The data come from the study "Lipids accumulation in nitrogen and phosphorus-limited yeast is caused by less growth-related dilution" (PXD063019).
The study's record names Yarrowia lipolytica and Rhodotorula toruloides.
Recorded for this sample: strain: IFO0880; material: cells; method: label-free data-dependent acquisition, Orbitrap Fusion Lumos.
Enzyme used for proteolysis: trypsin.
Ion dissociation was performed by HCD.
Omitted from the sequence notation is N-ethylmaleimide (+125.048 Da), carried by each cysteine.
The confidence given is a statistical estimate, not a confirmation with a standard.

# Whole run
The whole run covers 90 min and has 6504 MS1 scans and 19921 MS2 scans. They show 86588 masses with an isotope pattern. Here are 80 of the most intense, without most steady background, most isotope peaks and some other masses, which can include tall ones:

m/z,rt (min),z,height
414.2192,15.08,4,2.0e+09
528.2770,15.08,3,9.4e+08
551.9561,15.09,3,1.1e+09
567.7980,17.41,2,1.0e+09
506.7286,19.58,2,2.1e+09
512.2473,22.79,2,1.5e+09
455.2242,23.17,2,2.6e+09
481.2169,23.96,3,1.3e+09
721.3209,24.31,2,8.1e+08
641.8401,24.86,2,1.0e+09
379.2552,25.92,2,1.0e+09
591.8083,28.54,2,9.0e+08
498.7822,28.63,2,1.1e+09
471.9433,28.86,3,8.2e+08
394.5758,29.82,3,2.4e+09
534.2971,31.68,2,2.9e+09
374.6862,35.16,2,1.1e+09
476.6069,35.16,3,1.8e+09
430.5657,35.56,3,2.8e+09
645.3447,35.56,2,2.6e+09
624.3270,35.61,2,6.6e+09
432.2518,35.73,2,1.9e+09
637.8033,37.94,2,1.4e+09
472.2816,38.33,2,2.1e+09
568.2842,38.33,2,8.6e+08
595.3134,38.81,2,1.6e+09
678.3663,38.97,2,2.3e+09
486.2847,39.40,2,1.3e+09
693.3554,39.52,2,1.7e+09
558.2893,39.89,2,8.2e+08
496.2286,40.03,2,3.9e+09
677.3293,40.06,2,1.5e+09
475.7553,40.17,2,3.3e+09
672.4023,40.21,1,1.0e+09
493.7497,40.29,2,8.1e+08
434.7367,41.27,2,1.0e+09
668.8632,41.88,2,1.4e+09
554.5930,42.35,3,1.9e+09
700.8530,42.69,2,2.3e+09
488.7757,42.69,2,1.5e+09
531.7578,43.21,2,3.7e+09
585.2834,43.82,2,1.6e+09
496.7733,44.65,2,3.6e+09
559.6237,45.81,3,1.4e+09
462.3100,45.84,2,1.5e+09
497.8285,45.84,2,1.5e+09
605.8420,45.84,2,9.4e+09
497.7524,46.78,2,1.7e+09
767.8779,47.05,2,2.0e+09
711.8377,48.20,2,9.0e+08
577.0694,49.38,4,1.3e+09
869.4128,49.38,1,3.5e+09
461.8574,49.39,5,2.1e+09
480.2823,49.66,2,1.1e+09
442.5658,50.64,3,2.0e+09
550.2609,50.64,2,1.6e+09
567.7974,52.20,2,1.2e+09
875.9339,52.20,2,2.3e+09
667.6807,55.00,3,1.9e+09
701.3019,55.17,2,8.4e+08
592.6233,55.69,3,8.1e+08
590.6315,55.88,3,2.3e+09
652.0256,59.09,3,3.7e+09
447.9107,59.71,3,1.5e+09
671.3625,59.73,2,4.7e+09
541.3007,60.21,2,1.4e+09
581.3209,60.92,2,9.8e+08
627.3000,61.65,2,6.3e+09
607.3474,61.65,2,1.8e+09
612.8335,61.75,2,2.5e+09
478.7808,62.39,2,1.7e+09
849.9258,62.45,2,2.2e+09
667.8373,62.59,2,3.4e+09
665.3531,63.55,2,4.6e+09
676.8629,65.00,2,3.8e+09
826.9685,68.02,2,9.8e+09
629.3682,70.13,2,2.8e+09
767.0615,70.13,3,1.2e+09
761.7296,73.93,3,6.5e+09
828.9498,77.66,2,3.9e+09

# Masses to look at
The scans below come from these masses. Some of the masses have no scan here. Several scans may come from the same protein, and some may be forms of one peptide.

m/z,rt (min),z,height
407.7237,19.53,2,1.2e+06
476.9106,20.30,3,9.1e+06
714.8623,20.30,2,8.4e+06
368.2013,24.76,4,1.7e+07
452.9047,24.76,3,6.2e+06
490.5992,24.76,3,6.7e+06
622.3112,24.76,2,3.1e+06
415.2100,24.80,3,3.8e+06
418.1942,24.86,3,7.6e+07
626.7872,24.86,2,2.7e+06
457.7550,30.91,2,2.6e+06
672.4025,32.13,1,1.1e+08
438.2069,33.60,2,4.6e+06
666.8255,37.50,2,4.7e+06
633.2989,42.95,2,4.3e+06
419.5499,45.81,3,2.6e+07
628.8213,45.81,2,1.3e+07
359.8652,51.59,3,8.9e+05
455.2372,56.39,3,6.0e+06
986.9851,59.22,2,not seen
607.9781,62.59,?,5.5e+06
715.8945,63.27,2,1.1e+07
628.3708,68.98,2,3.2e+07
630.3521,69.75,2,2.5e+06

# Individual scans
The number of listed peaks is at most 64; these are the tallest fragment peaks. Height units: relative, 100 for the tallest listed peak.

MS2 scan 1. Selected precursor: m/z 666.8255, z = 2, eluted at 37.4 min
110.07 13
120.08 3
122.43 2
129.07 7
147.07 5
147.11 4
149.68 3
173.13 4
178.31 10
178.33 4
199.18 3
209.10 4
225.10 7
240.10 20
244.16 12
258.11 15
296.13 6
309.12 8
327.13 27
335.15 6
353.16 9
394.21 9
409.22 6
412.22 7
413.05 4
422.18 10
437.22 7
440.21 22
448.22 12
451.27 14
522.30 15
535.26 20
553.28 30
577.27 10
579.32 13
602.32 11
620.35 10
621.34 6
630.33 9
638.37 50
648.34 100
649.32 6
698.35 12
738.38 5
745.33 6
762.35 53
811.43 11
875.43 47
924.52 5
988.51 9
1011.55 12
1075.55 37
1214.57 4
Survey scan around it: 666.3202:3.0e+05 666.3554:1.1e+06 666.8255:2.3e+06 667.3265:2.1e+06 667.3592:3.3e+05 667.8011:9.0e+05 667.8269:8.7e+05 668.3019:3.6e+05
Match: EQSLLNAEGM[+15.9949]PK [99%]
Ions assigned: 147.11: y(1)+; 244.16: y(2)+; 448.22: y(4)+; 577.27: y(5)+; 762.35: y(7)+; 875.43: y(8)+; 988.51: y(9)+; 1075.55: y(10)+; 258.11: b(2)+; 698.35: y(7)-CH4SO+; 745.33: y(7)-NH3+; 811.43: y(8)-CH4SO+; 240.10: b(2)-H2O+; 327.13: b(3)-H2O+; 440.21: b(4)-H2O+; 738.38: b(7)-H2O+

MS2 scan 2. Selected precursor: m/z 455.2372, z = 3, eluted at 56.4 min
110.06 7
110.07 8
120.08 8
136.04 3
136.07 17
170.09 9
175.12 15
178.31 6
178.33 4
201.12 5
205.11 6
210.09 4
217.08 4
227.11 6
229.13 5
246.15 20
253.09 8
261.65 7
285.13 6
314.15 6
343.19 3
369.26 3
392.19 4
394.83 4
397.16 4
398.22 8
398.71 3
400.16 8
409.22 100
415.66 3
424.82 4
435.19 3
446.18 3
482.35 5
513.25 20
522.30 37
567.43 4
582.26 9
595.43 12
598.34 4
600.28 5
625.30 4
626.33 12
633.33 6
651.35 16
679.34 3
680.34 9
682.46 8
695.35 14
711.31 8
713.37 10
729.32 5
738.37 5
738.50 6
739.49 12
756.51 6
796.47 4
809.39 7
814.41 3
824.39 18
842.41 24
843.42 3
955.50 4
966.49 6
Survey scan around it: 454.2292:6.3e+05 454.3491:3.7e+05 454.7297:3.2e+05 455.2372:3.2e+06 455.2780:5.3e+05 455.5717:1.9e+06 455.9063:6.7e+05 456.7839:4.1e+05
Match: IFHDLSEIYAR [99%]
Ions assigned: 175.12: y(1)+; 246.15: y(2)+; 409.22: y(3)+; 205.11: y(3)++; 522.30: y(4)+; 261.65: y(4)++; 651.35: y(5)+; 738.37: y(6)+; 966.49: y(8)+; 398.22: b(3)+; 513.25: b(4)+; 626.33: b(5)+; 713.37: b(6)+; 842.41: b(7)+; 955.50: b(8)+; 229.13: y(2)-NH3+; 392.19: y(3)-NH3+; 633.33: y(5)-H2O+; 695.35: b(6)-H2O+; 824.39: b(7)-H2O+; 598.34: a(5)+; 814.41: a(7)+; 201.12: int LS; 217.08: int SE; 253.09: int HD; 285.13: int FH; 400.16: int FHD; 110.07: Imm-H; 120.08: Imm-F; 136.07: Imm-Y

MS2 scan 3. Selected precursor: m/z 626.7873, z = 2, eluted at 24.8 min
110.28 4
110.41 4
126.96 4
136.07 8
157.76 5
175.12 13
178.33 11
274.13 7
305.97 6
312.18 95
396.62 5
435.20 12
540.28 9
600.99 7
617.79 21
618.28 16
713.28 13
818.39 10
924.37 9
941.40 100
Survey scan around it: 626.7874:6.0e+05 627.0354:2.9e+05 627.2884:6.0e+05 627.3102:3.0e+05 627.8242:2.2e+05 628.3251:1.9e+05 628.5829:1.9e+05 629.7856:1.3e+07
Match: RYDYDLDHR [98%]
Ions assigned: 175.12: y(1)+; 312.18: y(2)+; 540.28: y(4)+; 818.39: y(6)+; 435.20: b(3)+; 713.28: b(5)+; 941.40: b(7)+; 924.37: b(7)-NH3+; 617.79: prec-H2O++; 618.28: prec-NH3++; 136.07: Imm-Y

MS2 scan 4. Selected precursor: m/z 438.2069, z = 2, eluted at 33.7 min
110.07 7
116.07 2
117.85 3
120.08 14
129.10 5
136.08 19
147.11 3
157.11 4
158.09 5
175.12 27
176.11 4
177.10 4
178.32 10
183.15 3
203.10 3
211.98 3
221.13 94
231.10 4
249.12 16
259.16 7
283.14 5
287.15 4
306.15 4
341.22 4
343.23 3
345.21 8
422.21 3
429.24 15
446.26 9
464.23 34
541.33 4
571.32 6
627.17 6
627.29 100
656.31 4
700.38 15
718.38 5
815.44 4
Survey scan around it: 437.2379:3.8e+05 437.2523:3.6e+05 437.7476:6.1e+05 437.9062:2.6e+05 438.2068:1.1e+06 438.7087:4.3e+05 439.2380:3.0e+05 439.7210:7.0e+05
Match: TFYGTMR [40%]
Ions assigned: 175.12: y(1)+; 464.23: y(4)+; 627.29: y(5)+; 249.12: b(2)+; 157.11: y(1)-H2O+; 158.09: y(1)-NH3+; 221.13: a(2)+; 120.08: Imm-F; 136.08: Imm-Y

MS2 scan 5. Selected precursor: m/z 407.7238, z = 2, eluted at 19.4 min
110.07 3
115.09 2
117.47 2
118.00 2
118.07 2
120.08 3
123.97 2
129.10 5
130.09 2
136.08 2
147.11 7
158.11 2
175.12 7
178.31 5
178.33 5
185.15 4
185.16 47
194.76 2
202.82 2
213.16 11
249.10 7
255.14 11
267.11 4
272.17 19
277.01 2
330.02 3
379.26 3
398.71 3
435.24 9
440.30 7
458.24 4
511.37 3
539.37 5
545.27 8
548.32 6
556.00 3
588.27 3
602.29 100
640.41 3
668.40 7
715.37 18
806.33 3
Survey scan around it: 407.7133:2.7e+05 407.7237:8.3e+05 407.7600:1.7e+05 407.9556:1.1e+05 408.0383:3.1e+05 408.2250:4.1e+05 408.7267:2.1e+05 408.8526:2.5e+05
Match: VLGSGEPR [98%]
Ions assigned: 175.12: y(1)+; 272.17: y(2)+; 458.24: y(4)+; 545.27: y(5)+; 602.29: y(6)+; 715.37: y(7)+; 213.16: b(2)+; 255.14: y(2)-NH3+; 185.16: a(2)+

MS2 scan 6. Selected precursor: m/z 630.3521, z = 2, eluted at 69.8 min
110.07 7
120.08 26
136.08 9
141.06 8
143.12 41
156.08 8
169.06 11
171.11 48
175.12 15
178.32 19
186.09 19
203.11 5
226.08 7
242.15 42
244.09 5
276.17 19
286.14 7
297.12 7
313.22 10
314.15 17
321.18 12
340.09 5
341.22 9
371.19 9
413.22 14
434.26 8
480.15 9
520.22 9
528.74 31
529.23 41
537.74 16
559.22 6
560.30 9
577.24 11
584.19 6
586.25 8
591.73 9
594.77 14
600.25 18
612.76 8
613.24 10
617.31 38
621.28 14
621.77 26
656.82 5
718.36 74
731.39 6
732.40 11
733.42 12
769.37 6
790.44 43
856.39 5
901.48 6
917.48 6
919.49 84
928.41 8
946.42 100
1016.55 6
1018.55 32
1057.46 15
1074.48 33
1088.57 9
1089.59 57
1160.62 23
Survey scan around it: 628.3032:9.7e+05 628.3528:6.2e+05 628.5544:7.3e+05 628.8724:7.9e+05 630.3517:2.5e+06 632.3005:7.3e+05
Match: VAAVEGWLLSSK [99%]
Ions assigned: 321.18: y(3)+; 434.26: y(4)+; 733.42: y(6)+; 790.44: y(7)+; 919.49: y(8)+; 1018.55: y(9)+; 1089.59: y(10)+; 1160.62: y(11)+; 171.11: b(2)+; 242.15: b(3)+; 341.22: b(4)+; 901.48: y(8)-H2O+; 143.12: a(2)+; 313.22: a(4)+; 286.14: int VEG; 371.19: int AAVE

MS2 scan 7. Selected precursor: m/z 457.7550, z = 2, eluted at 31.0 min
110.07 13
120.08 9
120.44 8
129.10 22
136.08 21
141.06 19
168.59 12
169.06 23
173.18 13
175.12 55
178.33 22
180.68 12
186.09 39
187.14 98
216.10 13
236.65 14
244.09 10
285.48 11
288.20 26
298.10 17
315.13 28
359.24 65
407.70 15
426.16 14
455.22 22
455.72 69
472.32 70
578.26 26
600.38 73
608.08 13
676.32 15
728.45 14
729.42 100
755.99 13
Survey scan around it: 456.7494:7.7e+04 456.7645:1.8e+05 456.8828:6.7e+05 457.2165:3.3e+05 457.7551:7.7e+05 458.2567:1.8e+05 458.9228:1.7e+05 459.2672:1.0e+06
Match: ANEQLAIR [99%]
Ions assigned: 175.12: y(1)+; 288.20: y(2)+; 359.24: y(3)+; 472.32: y(4)+; 600.38: y(5)+; 729.42: y(6)+; 186.09: b(2)+; 315.13: b(3)+; 169.06: b(2)-NH3+; 298.10: b(3)-NH3+; 426.16: b(4)-NH3+; 216.10: int NE-CO; 244.09: int NE

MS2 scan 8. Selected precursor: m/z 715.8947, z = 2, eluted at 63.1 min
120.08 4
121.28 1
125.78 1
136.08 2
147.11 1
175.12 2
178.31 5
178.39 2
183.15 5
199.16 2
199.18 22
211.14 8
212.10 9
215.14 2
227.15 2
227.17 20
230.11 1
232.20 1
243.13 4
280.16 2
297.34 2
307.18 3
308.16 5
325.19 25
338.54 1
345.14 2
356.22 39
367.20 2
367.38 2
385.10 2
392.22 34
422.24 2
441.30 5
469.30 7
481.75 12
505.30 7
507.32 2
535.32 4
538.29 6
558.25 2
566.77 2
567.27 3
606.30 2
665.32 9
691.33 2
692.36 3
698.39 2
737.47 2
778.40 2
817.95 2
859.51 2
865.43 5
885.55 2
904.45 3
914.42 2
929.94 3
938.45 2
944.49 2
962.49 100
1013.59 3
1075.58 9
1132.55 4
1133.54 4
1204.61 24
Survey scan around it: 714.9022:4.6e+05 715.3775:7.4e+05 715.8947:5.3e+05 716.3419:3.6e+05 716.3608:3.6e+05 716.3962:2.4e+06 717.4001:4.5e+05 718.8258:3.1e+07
Match: IIELPSISSSSAAR [99%]
Ions assigned: 175.12: y(1)+; 665.32: y(7)+; 778.40: y(8)+; 865.43: y(9)+; 962.49: y(10)+; 481.75: y(10)++; 1075.58: y(11)+; 538.29: y(11)++; 1204.61: y(12)+; 227.17: b(2)+; 356.22: b(3)+; 469.30: b(4)+; 199.18: a(2)+; 441.30: a(4)+; 183.15: int LP-CO; 211.14: int LP; 212.10: int SAA-H2O; 215.14: int IE-CO; 230.11: int SAA; 243.13: int IE

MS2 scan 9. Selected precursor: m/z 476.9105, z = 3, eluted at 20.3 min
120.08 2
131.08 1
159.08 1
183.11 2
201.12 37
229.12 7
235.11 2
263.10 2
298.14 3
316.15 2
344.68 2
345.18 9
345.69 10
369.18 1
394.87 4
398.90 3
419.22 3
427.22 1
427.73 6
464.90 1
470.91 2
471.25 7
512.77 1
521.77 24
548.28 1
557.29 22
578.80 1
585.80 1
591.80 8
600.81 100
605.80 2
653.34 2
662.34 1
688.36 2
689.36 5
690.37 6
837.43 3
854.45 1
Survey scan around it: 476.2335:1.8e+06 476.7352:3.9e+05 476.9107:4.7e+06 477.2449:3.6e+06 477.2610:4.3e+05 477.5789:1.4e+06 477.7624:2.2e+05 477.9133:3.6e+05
Match: DLSATSPSGGRQPR [90%]
Ions assigned: 854.45: y(8)+; 427.73: y(8)++; 471.25: y(9)++; 521.77: y(10)++; 557.29: y(11)++; 600.81: y(12)++; 229.12: b(2)+; 316.15: b(3)+; 653.34: y(6)-NH3+; 837.43: y(8)-NH3+; 419.22: y(8)-NH3++; 512.77: y(10)-H2O++; 548.28: y(11)-H2O++; 591.80: y(12)-H2O++; 298.14: b(3)-H2O+; 369.18: b(4)-H2O+; 201.12: a(2)+; 470.91: prec-H2O+++; 131.08: int SA-CO; 159.08: int SA

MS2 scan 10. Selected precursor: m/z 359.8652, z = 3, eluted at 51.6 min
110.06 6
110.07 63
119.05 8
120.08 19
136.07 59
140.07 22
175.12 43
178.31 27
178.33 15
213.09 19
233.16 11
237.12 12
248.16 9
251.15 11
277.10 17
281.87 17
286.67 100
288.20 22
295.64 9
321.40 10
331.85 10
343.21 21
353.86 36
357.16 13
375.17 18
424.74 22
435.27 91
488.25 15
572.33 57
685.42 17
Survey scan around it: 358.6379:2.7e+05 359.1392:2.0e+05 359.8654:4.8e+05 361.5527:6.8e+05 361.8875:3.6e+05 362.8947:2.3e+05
Match: QTYLHFLR [99%]
Ions assigned: 175.12: y(1)+; 288.20: y(2)+; 435.27: y(3)+; 572.33: y(4)+; 286.67: y(4)++; 685.42: y(5)+; 343.21: y(5)++; 424.74: y(6)++; 213.09: b(2)-NH3+; 375.17: b(3)-H2O+; 488.25: b(4)-H2O+; 353.86: prec-H2O+++; 251.15: int LH; 110.07: Imm-H; 120.08: Imm-F; 136.07: Imm-Y

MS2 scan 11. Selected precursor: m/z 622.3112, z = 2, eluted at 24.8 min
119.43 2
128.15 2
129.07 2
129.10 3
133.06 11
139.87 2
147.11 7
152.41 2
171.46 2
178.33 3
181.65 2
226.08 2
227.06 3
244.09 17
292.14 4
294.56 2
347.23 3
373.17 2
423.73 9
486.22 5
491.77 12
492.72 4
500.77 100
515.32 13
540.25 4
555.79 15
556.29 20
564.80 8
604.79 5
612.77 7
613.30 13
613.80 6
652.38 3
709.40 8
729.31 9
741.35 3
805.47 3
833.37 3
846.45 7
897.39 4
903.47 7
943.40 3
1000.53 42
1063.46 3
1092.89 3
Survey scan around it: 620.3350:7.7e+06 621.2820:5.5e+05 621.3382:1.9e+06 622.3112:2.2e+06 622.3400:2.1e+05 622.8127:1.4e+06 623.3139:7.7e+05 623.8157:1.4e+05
Match: DQPGHGHPASLK [99%]
Ions assigned: 147.11: y(1)+; 347.23: y(3)+; 515.32: y(5)+; 652.38: y(6)+; 709.40: y(7)+; 846.45: y(8)+; 423.73: y(8)++; 903.47: y(9)+; 1000.53: y(10)+; 500.77: y(10)++; 564.80: y(11)++; 244.09: b(2)+; 729.31: b(7)+; 897.39: b(9)+; 492.72: b(10)++; 129.10: y(1)-H2O+; 491.77: y(10)-H2O++; 555.79: y(11)-H2O++; 556.29: y(11)-NH3++; 226.08: b(2)-H2O+; 227.06: b(2)-NH3+; 540.25: b(11)-H2O++; 613.30: prec-H2O++; 613.80: prec-NH3++; 292.14: int PGH; 486.22: int PGHGH

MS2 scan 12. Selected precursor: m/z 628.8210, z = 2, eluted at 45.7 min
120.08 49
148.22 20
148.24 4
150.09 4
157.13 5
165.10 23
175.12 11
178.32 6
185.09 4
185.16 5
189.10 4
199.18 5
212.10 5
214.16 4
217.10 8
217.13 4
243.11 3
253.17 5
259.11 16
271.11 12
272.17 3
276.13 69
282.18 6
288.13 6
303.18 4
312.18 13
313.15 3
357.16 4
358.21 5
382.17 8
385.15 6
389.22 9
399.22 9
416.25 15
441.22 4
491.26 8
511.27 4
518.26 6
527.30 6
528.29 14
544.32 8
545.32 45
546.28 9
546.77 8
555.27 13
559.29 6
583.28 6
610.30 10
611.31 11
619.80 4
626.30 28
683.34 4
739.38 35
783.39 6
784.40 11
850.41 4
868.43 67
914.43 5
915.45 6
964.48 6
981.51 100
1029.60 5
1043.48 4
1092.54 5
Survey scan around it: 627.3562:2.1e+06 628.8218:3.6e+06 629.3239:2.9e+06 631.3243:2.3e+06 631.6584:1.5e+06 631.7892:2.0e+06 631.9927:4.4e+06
Match: FQIELANEHR [99%]
Ions assigned: 175.12: y(1)+; 312.18: y(2)+; 441.22: y(3)+; 626.30: y(5)+; 739.38: y(6)+; 868.43: y(7)+; 981.51: y(8)+; 491.26: y(8)++; 276.13: b(2)+; 389.22: b(3)+; 518.26: b(4)+; 964.48: y(8)-NH3+; 1092.54: y(9)-NH3+; 546.28: y(9)-H2O++; 546.77: y(9)-NH3++; 259.11: b(2)-NH3+; 120.08: Imm-F

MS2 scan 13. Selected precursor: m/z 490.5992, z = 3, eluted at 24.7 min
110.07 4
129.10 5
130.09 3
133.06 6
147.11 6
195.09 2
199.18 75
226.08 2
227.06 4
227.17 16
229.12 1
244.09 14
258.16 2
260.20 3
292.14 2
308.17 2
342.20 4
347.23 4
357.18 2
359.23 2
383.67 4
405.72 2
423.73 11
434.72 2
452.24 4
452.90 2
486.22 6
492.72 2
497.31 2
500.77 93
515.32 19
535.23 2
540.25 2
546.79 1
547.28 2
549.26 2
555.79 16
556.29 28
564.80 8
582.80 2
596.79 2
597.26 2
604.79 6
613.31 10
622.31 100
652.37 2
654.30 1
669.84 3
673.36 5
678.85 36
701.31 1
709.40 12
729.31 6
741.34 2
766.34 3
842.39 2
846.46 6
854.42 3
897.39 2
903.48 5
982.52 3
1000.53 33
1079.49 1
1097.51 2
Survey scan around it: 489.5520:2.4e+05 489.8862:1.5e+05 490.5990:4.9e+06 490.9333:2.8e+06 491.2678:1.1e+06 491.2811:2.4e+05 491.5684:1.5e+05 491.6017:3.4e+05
Relative to scan 11, this peptide measures about 226.17 Da heavier. The two peak together, so the shorter may have broken off the longer in the ion source. Recurring here: scan 11's y(6)+, y(7)+, y(8)+, y(8)++, y(9)+, y(10)+, y(10)++ and y(11)++.
Match: LIDQPGHGHPASLK [99%]
Ions assigned: 147.11: y(1)+; 260.20: y(2)+; 347.23: y(3)+; 515.32: y(5)+; 258.16: y(5)++; 652.37: y(6)+; 709.40: y(7)+; 846.46: y(8)+; 423.73: y(8)++; 903.48: y(9)+; 452.24: y(9)++; 1000.53: y(10)+; 500.77: y(10)++; 564.80: y(11)++; 622.31: y(12)++; 678.85: y(13)++; 452.90: y(13)+++; 227.17: b(2)+; 342.20: b(3)+; 129.10: y(1)-H2O+; 130.09: y(1)-NH3+; 497.31: y(5)-H2O+; 982.52: y(10)-H2O+; 555.79: y(11)-H2O++; 556.29: y(11)-NH3++; 613.31: y(12)-H2O++; 669.84: y(13)-H2O++; 596.79: b(12)-H2O++; 199.18: a(2)+; 195.09: int GH; 229.12: int ID; 244.09: int DQ; 292.14: int PGH; 357.18: int IDQ; 486.22: int PGHGH; 110.07: Imm-H

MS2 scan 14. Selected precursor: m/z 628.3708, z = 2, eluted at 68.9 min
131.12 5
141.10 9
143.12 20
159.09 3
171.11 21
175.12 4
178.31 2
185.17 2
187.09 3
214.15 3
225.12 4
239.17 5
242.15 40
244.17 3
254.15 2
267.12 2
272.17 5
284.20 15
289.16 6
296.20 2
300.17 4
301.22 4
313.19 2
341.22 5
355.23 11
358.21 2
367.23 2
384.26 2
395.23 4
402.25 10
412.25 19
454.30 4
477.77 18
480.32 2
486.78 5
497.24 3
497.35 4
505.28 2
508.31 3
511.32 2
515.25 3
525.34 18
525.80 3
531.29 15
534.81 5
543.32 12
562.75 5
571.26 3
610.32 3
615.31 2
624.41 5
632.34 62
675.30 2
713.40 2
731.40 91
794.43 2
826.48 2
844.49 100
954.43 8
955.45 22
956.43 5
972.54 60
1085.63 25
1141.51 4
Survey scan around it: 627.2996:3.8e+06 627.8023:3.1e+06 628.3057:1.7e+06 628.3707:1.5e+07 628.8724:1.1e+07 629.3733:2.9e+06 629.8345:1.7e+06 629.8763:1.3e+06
Match: AVIQLVTELNR [99%]
Ions assigned: 175.12: y(1)+; 289.16: y(2)+; 402.25: y(3)+; 531.29: y(4)+; 632.34: y(5)+; 731.40: y(6)+; 844.49: y(7)+; 972.54: y(8)+; 486.78: y(8)++; 1085.63: y(9)+; 543.32: y(9)++; 171.11: b(2)+; 284.20: b(3)+; 412.25: b(4)+; 525.34: b(5)+; 624.41: b(6)+; 615.31: y(5)-NH3+; 713.40: y(6)-H2O+; 826.48: y(7)-H2O+; 477.77: y(8)-H2O++; 534.81: y(9)-NH3++; 395.23: b(4)-NH3+; 508.31: b(5)-NH3+; 143.12: a(2)+; 384.26: a(4)+; 497.35: a(5)+; 214.15: int IQ-CO; 242.15: int IQ; 341.22: int VIQ; 355.23: int IQL; 454.30: int VIQL

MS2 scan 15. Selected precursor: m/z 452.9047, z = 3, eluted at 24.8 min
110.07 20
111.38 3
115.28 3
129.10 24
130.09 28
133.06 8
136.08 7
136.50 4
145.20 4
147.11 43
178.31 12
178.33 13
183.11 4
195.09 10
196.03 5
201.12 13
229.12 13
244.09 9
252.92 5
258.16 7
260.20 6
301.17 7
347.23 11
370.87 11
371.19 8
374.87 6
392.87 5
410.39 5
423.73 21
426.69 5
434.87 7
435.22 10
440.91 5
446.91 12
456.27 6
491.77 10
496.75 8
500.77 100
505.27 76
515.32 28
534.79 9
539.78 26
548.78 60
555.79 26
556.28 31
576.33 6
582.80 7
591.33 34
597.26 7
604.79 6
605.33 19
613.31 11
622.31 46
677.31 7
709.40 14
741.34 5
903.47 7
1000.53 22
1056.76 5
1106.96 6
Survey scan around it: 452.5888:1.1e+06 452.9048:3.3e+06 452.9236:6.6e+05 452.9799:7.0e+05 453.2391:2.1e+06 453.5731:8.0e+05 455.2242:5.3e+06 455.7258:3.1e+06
Relative to scan 13, the neutral mass is about 113.08 Da lighter. The two peak together, so the shorter may have broken off the longer in the ion source. The peaks in common include that scan's y(5)+, y(5)++, y(7)+, y(8)++, y(9)+, y(10)+, y(10)++ and y(12)++. Shifted by that mass: that scan's b(3)+ to 229.12 (b(2)+ here).
Match: IDQPGHGHPASLK [99%]
Ions assigned: 147.11: y(1)+; 260.20: y(2)+; 347.23: y(3)+; 515.32: y(5)+; 258.16: y(5)++; 709.40: y(7)+; 423.73: y(8)++; 903.47: y(9)+; 1000.53: y(10)+; 500.77: y(10)++; 622.31: y(12)++; 229.12: b(2)+; 129.10: y(1)-H2O+; 130.09: y(1)-NH3+; 491.77: y(10)-H2O++; 555.79: y(11)-H2O++; 556.28: y(11)-NH3++; 613.31: y(12)-H2O++; 201.12: a(2)+; 195.09: int GH; 244.09: int DQ; 110.07: Imm-H

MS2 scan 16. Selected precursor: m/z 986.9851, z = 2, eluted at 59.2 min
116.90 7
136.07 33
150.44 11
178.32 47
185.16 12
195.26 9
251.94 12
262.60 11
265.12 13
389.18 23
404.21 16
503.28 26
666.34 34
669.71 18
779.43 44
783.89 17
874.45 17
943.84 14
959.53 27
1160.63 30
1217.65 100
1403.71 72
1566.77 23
Match: AAYTYDAGPNAVLYVQEK [90%]
Ions assigned: 404.21: y(3)+; 503.28: y(4)+; 666.34: y(5)+; 779.43: y(6)+; 1160.63: y(10)+; 1217.65: y(11)+; 1403.71: y(13)+; 1566.77: y(14)+; 783.89: y(14)++; 389.18: b(4)-H2O+; 265.12: int YT; 136.07: Imm-Y

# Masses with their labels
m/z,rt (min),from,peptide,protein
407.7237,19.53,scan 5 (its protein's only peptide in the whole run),VLGSGEPR,PUB domain-containing protein (A0A2T0A6S7) (rests on one peptide)
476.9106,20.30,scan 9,DLSATSPSGGRQPR,K Homology domain-containing protein (A0A0K3CG51)
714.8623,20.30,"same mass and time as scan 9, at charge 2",DLSATSPSGGRQPR,K Homology domain-containing protein (A0A0K3CG51)
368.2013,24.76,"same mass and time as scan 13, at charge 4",LIDQPGHGHPASLK,RHTO0S07e07580g1_1 (A0A061AZK2)
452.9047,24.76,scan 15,IDQPGHGHPASLK,RHTO0S07e07580g1_1 (A0A061AZK2)
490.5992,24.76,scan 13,LIDQPGHGHPASLK,RHTO0S07e07580g1_1 (A0A061AZK2)
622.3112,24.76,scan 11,DQPGHGHPASLK,RHTO0S07e07580g1_1 (A0A061AZK2)
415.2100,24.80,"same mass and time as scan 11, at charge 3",DQPGHGHPASLK,RHTO0S07e07580g1_1 (A0A061AZK2)
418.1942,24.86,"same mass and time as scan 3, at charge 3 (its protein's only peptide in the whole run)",RYDYDLDHR,ferroxidase (A0A061AF16) (rests on one peptide)
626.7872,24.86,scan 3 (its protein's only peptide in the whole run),RYDYDLDHR,ferroxidase (A0A061AF16) (rests on one peptide)
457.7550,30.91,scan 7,ANEQLAIR,BY PROTMAP: gi|472587133|gb|EMS24632.1| Sds3-like family protein [Rhodosporidium toruloides NP11] gi|647394681|emb|CDR35914.1| RHTO0S01e10044g1_1 [Rhodosporidium toruloides] (A0A0K3C9T3)
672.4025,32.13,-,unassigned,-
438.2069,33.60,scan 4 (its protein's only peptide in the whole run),TFYGTMR (only a guess),"ubiquitinyl hydrolase 1 (A0A0K3C9Q1), if the peptide is right (rests on one peptide)"
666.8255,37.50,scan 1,EQSLLNAEGM[+15.9949]PK,Diphosphomevalonate decarboxylase (A0A0K3C915)
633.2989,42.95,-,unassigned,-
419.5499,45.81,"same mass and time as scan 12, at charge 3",FQIELANEHR,K Homology domain-containing protein (A0A0K3CG51)
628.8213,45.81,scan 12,FQIELANEHR,K Homology domain-containing protein (A0A0K3CG51)
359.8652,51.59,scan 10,QTYLHFLR,FGENESH: predicted gene_7.461 protein (A0A0K3CI88)
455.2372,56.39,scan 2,IFHDLSEIYAR,BY PROTMAP: gi|472587133|gb|EMS24632.1| Sds3-like family protein [Rhodosporidium toruloides NP11] gi|647394681|emb|CDR35914.1| RHTO0S01e10044g1_1 [Rhodosporidium toruloides] (A0A0K3C9T3)
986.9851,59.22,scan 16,AAYTYDAGPNAVLYVQEK,Diphosphomevalonate decarboxylase (A0A0K3C915)
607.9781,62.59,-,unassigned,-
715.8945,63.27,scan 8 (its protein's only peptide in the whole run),IIELPSISSSSAAR,BRCA1-associated protein (A0A2T0AJR7) (rests on one peptide)
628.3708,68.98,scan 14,AVIQLVTELNR,Diphosphomevalonate decarboxylase (A0A0K3C915)
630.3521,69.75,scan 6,VAAVEGWLLSSK,FGENESH: predicted gene_7.461 protein (A0A0K3CI88)

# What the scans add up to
- Scans 1, 14 and 16: 3 peptides of Diphosphomevalonate decarboxylase (FGENESH: predicted gene_2.5, A0A0K3C915). These scans cover residues 291-301, 312-329 and 398-409 of its 412 residues.
- Scans 2 and 7: 2 peptides of BY PROTMAP: gi|472587133|gb|EMS24632.1| Sds3-like family protein [Rhodosporidium toruloides NP11] gi|647394681|emb|CDR35914.1| RHTO0S01e10044g1_1 [Rhodosporidium toruloides] (FGENESH: predicted gene_2.442, A0A0K3C9T3). These scans cover residues 50-60 and 114-121 of its 358 residues.
- Scans 6 and 10: 2 peptides of FGENESH: predicted gene_7.461 protein (FGENESH: predicted gene_7.461, A0A0K3CI88). These scans cover residues 43-54 and 178-185 of its 604 residues.
- Scans 9 and 12: 2 peptides of K Homology domain-containing protein (FGENESH: predicted gene_6.283, A0A0K3CG51). These scans cover residues 547-556 and 1102-1115 of its 1158 residues.
- Scans 11, 13 and 15: 3 peptides of RHTO0S07e07580g1_1 (RHTO0S_07e07580g, A0A061AZK2). These scans cover residues 697-710 of its 1137 residues.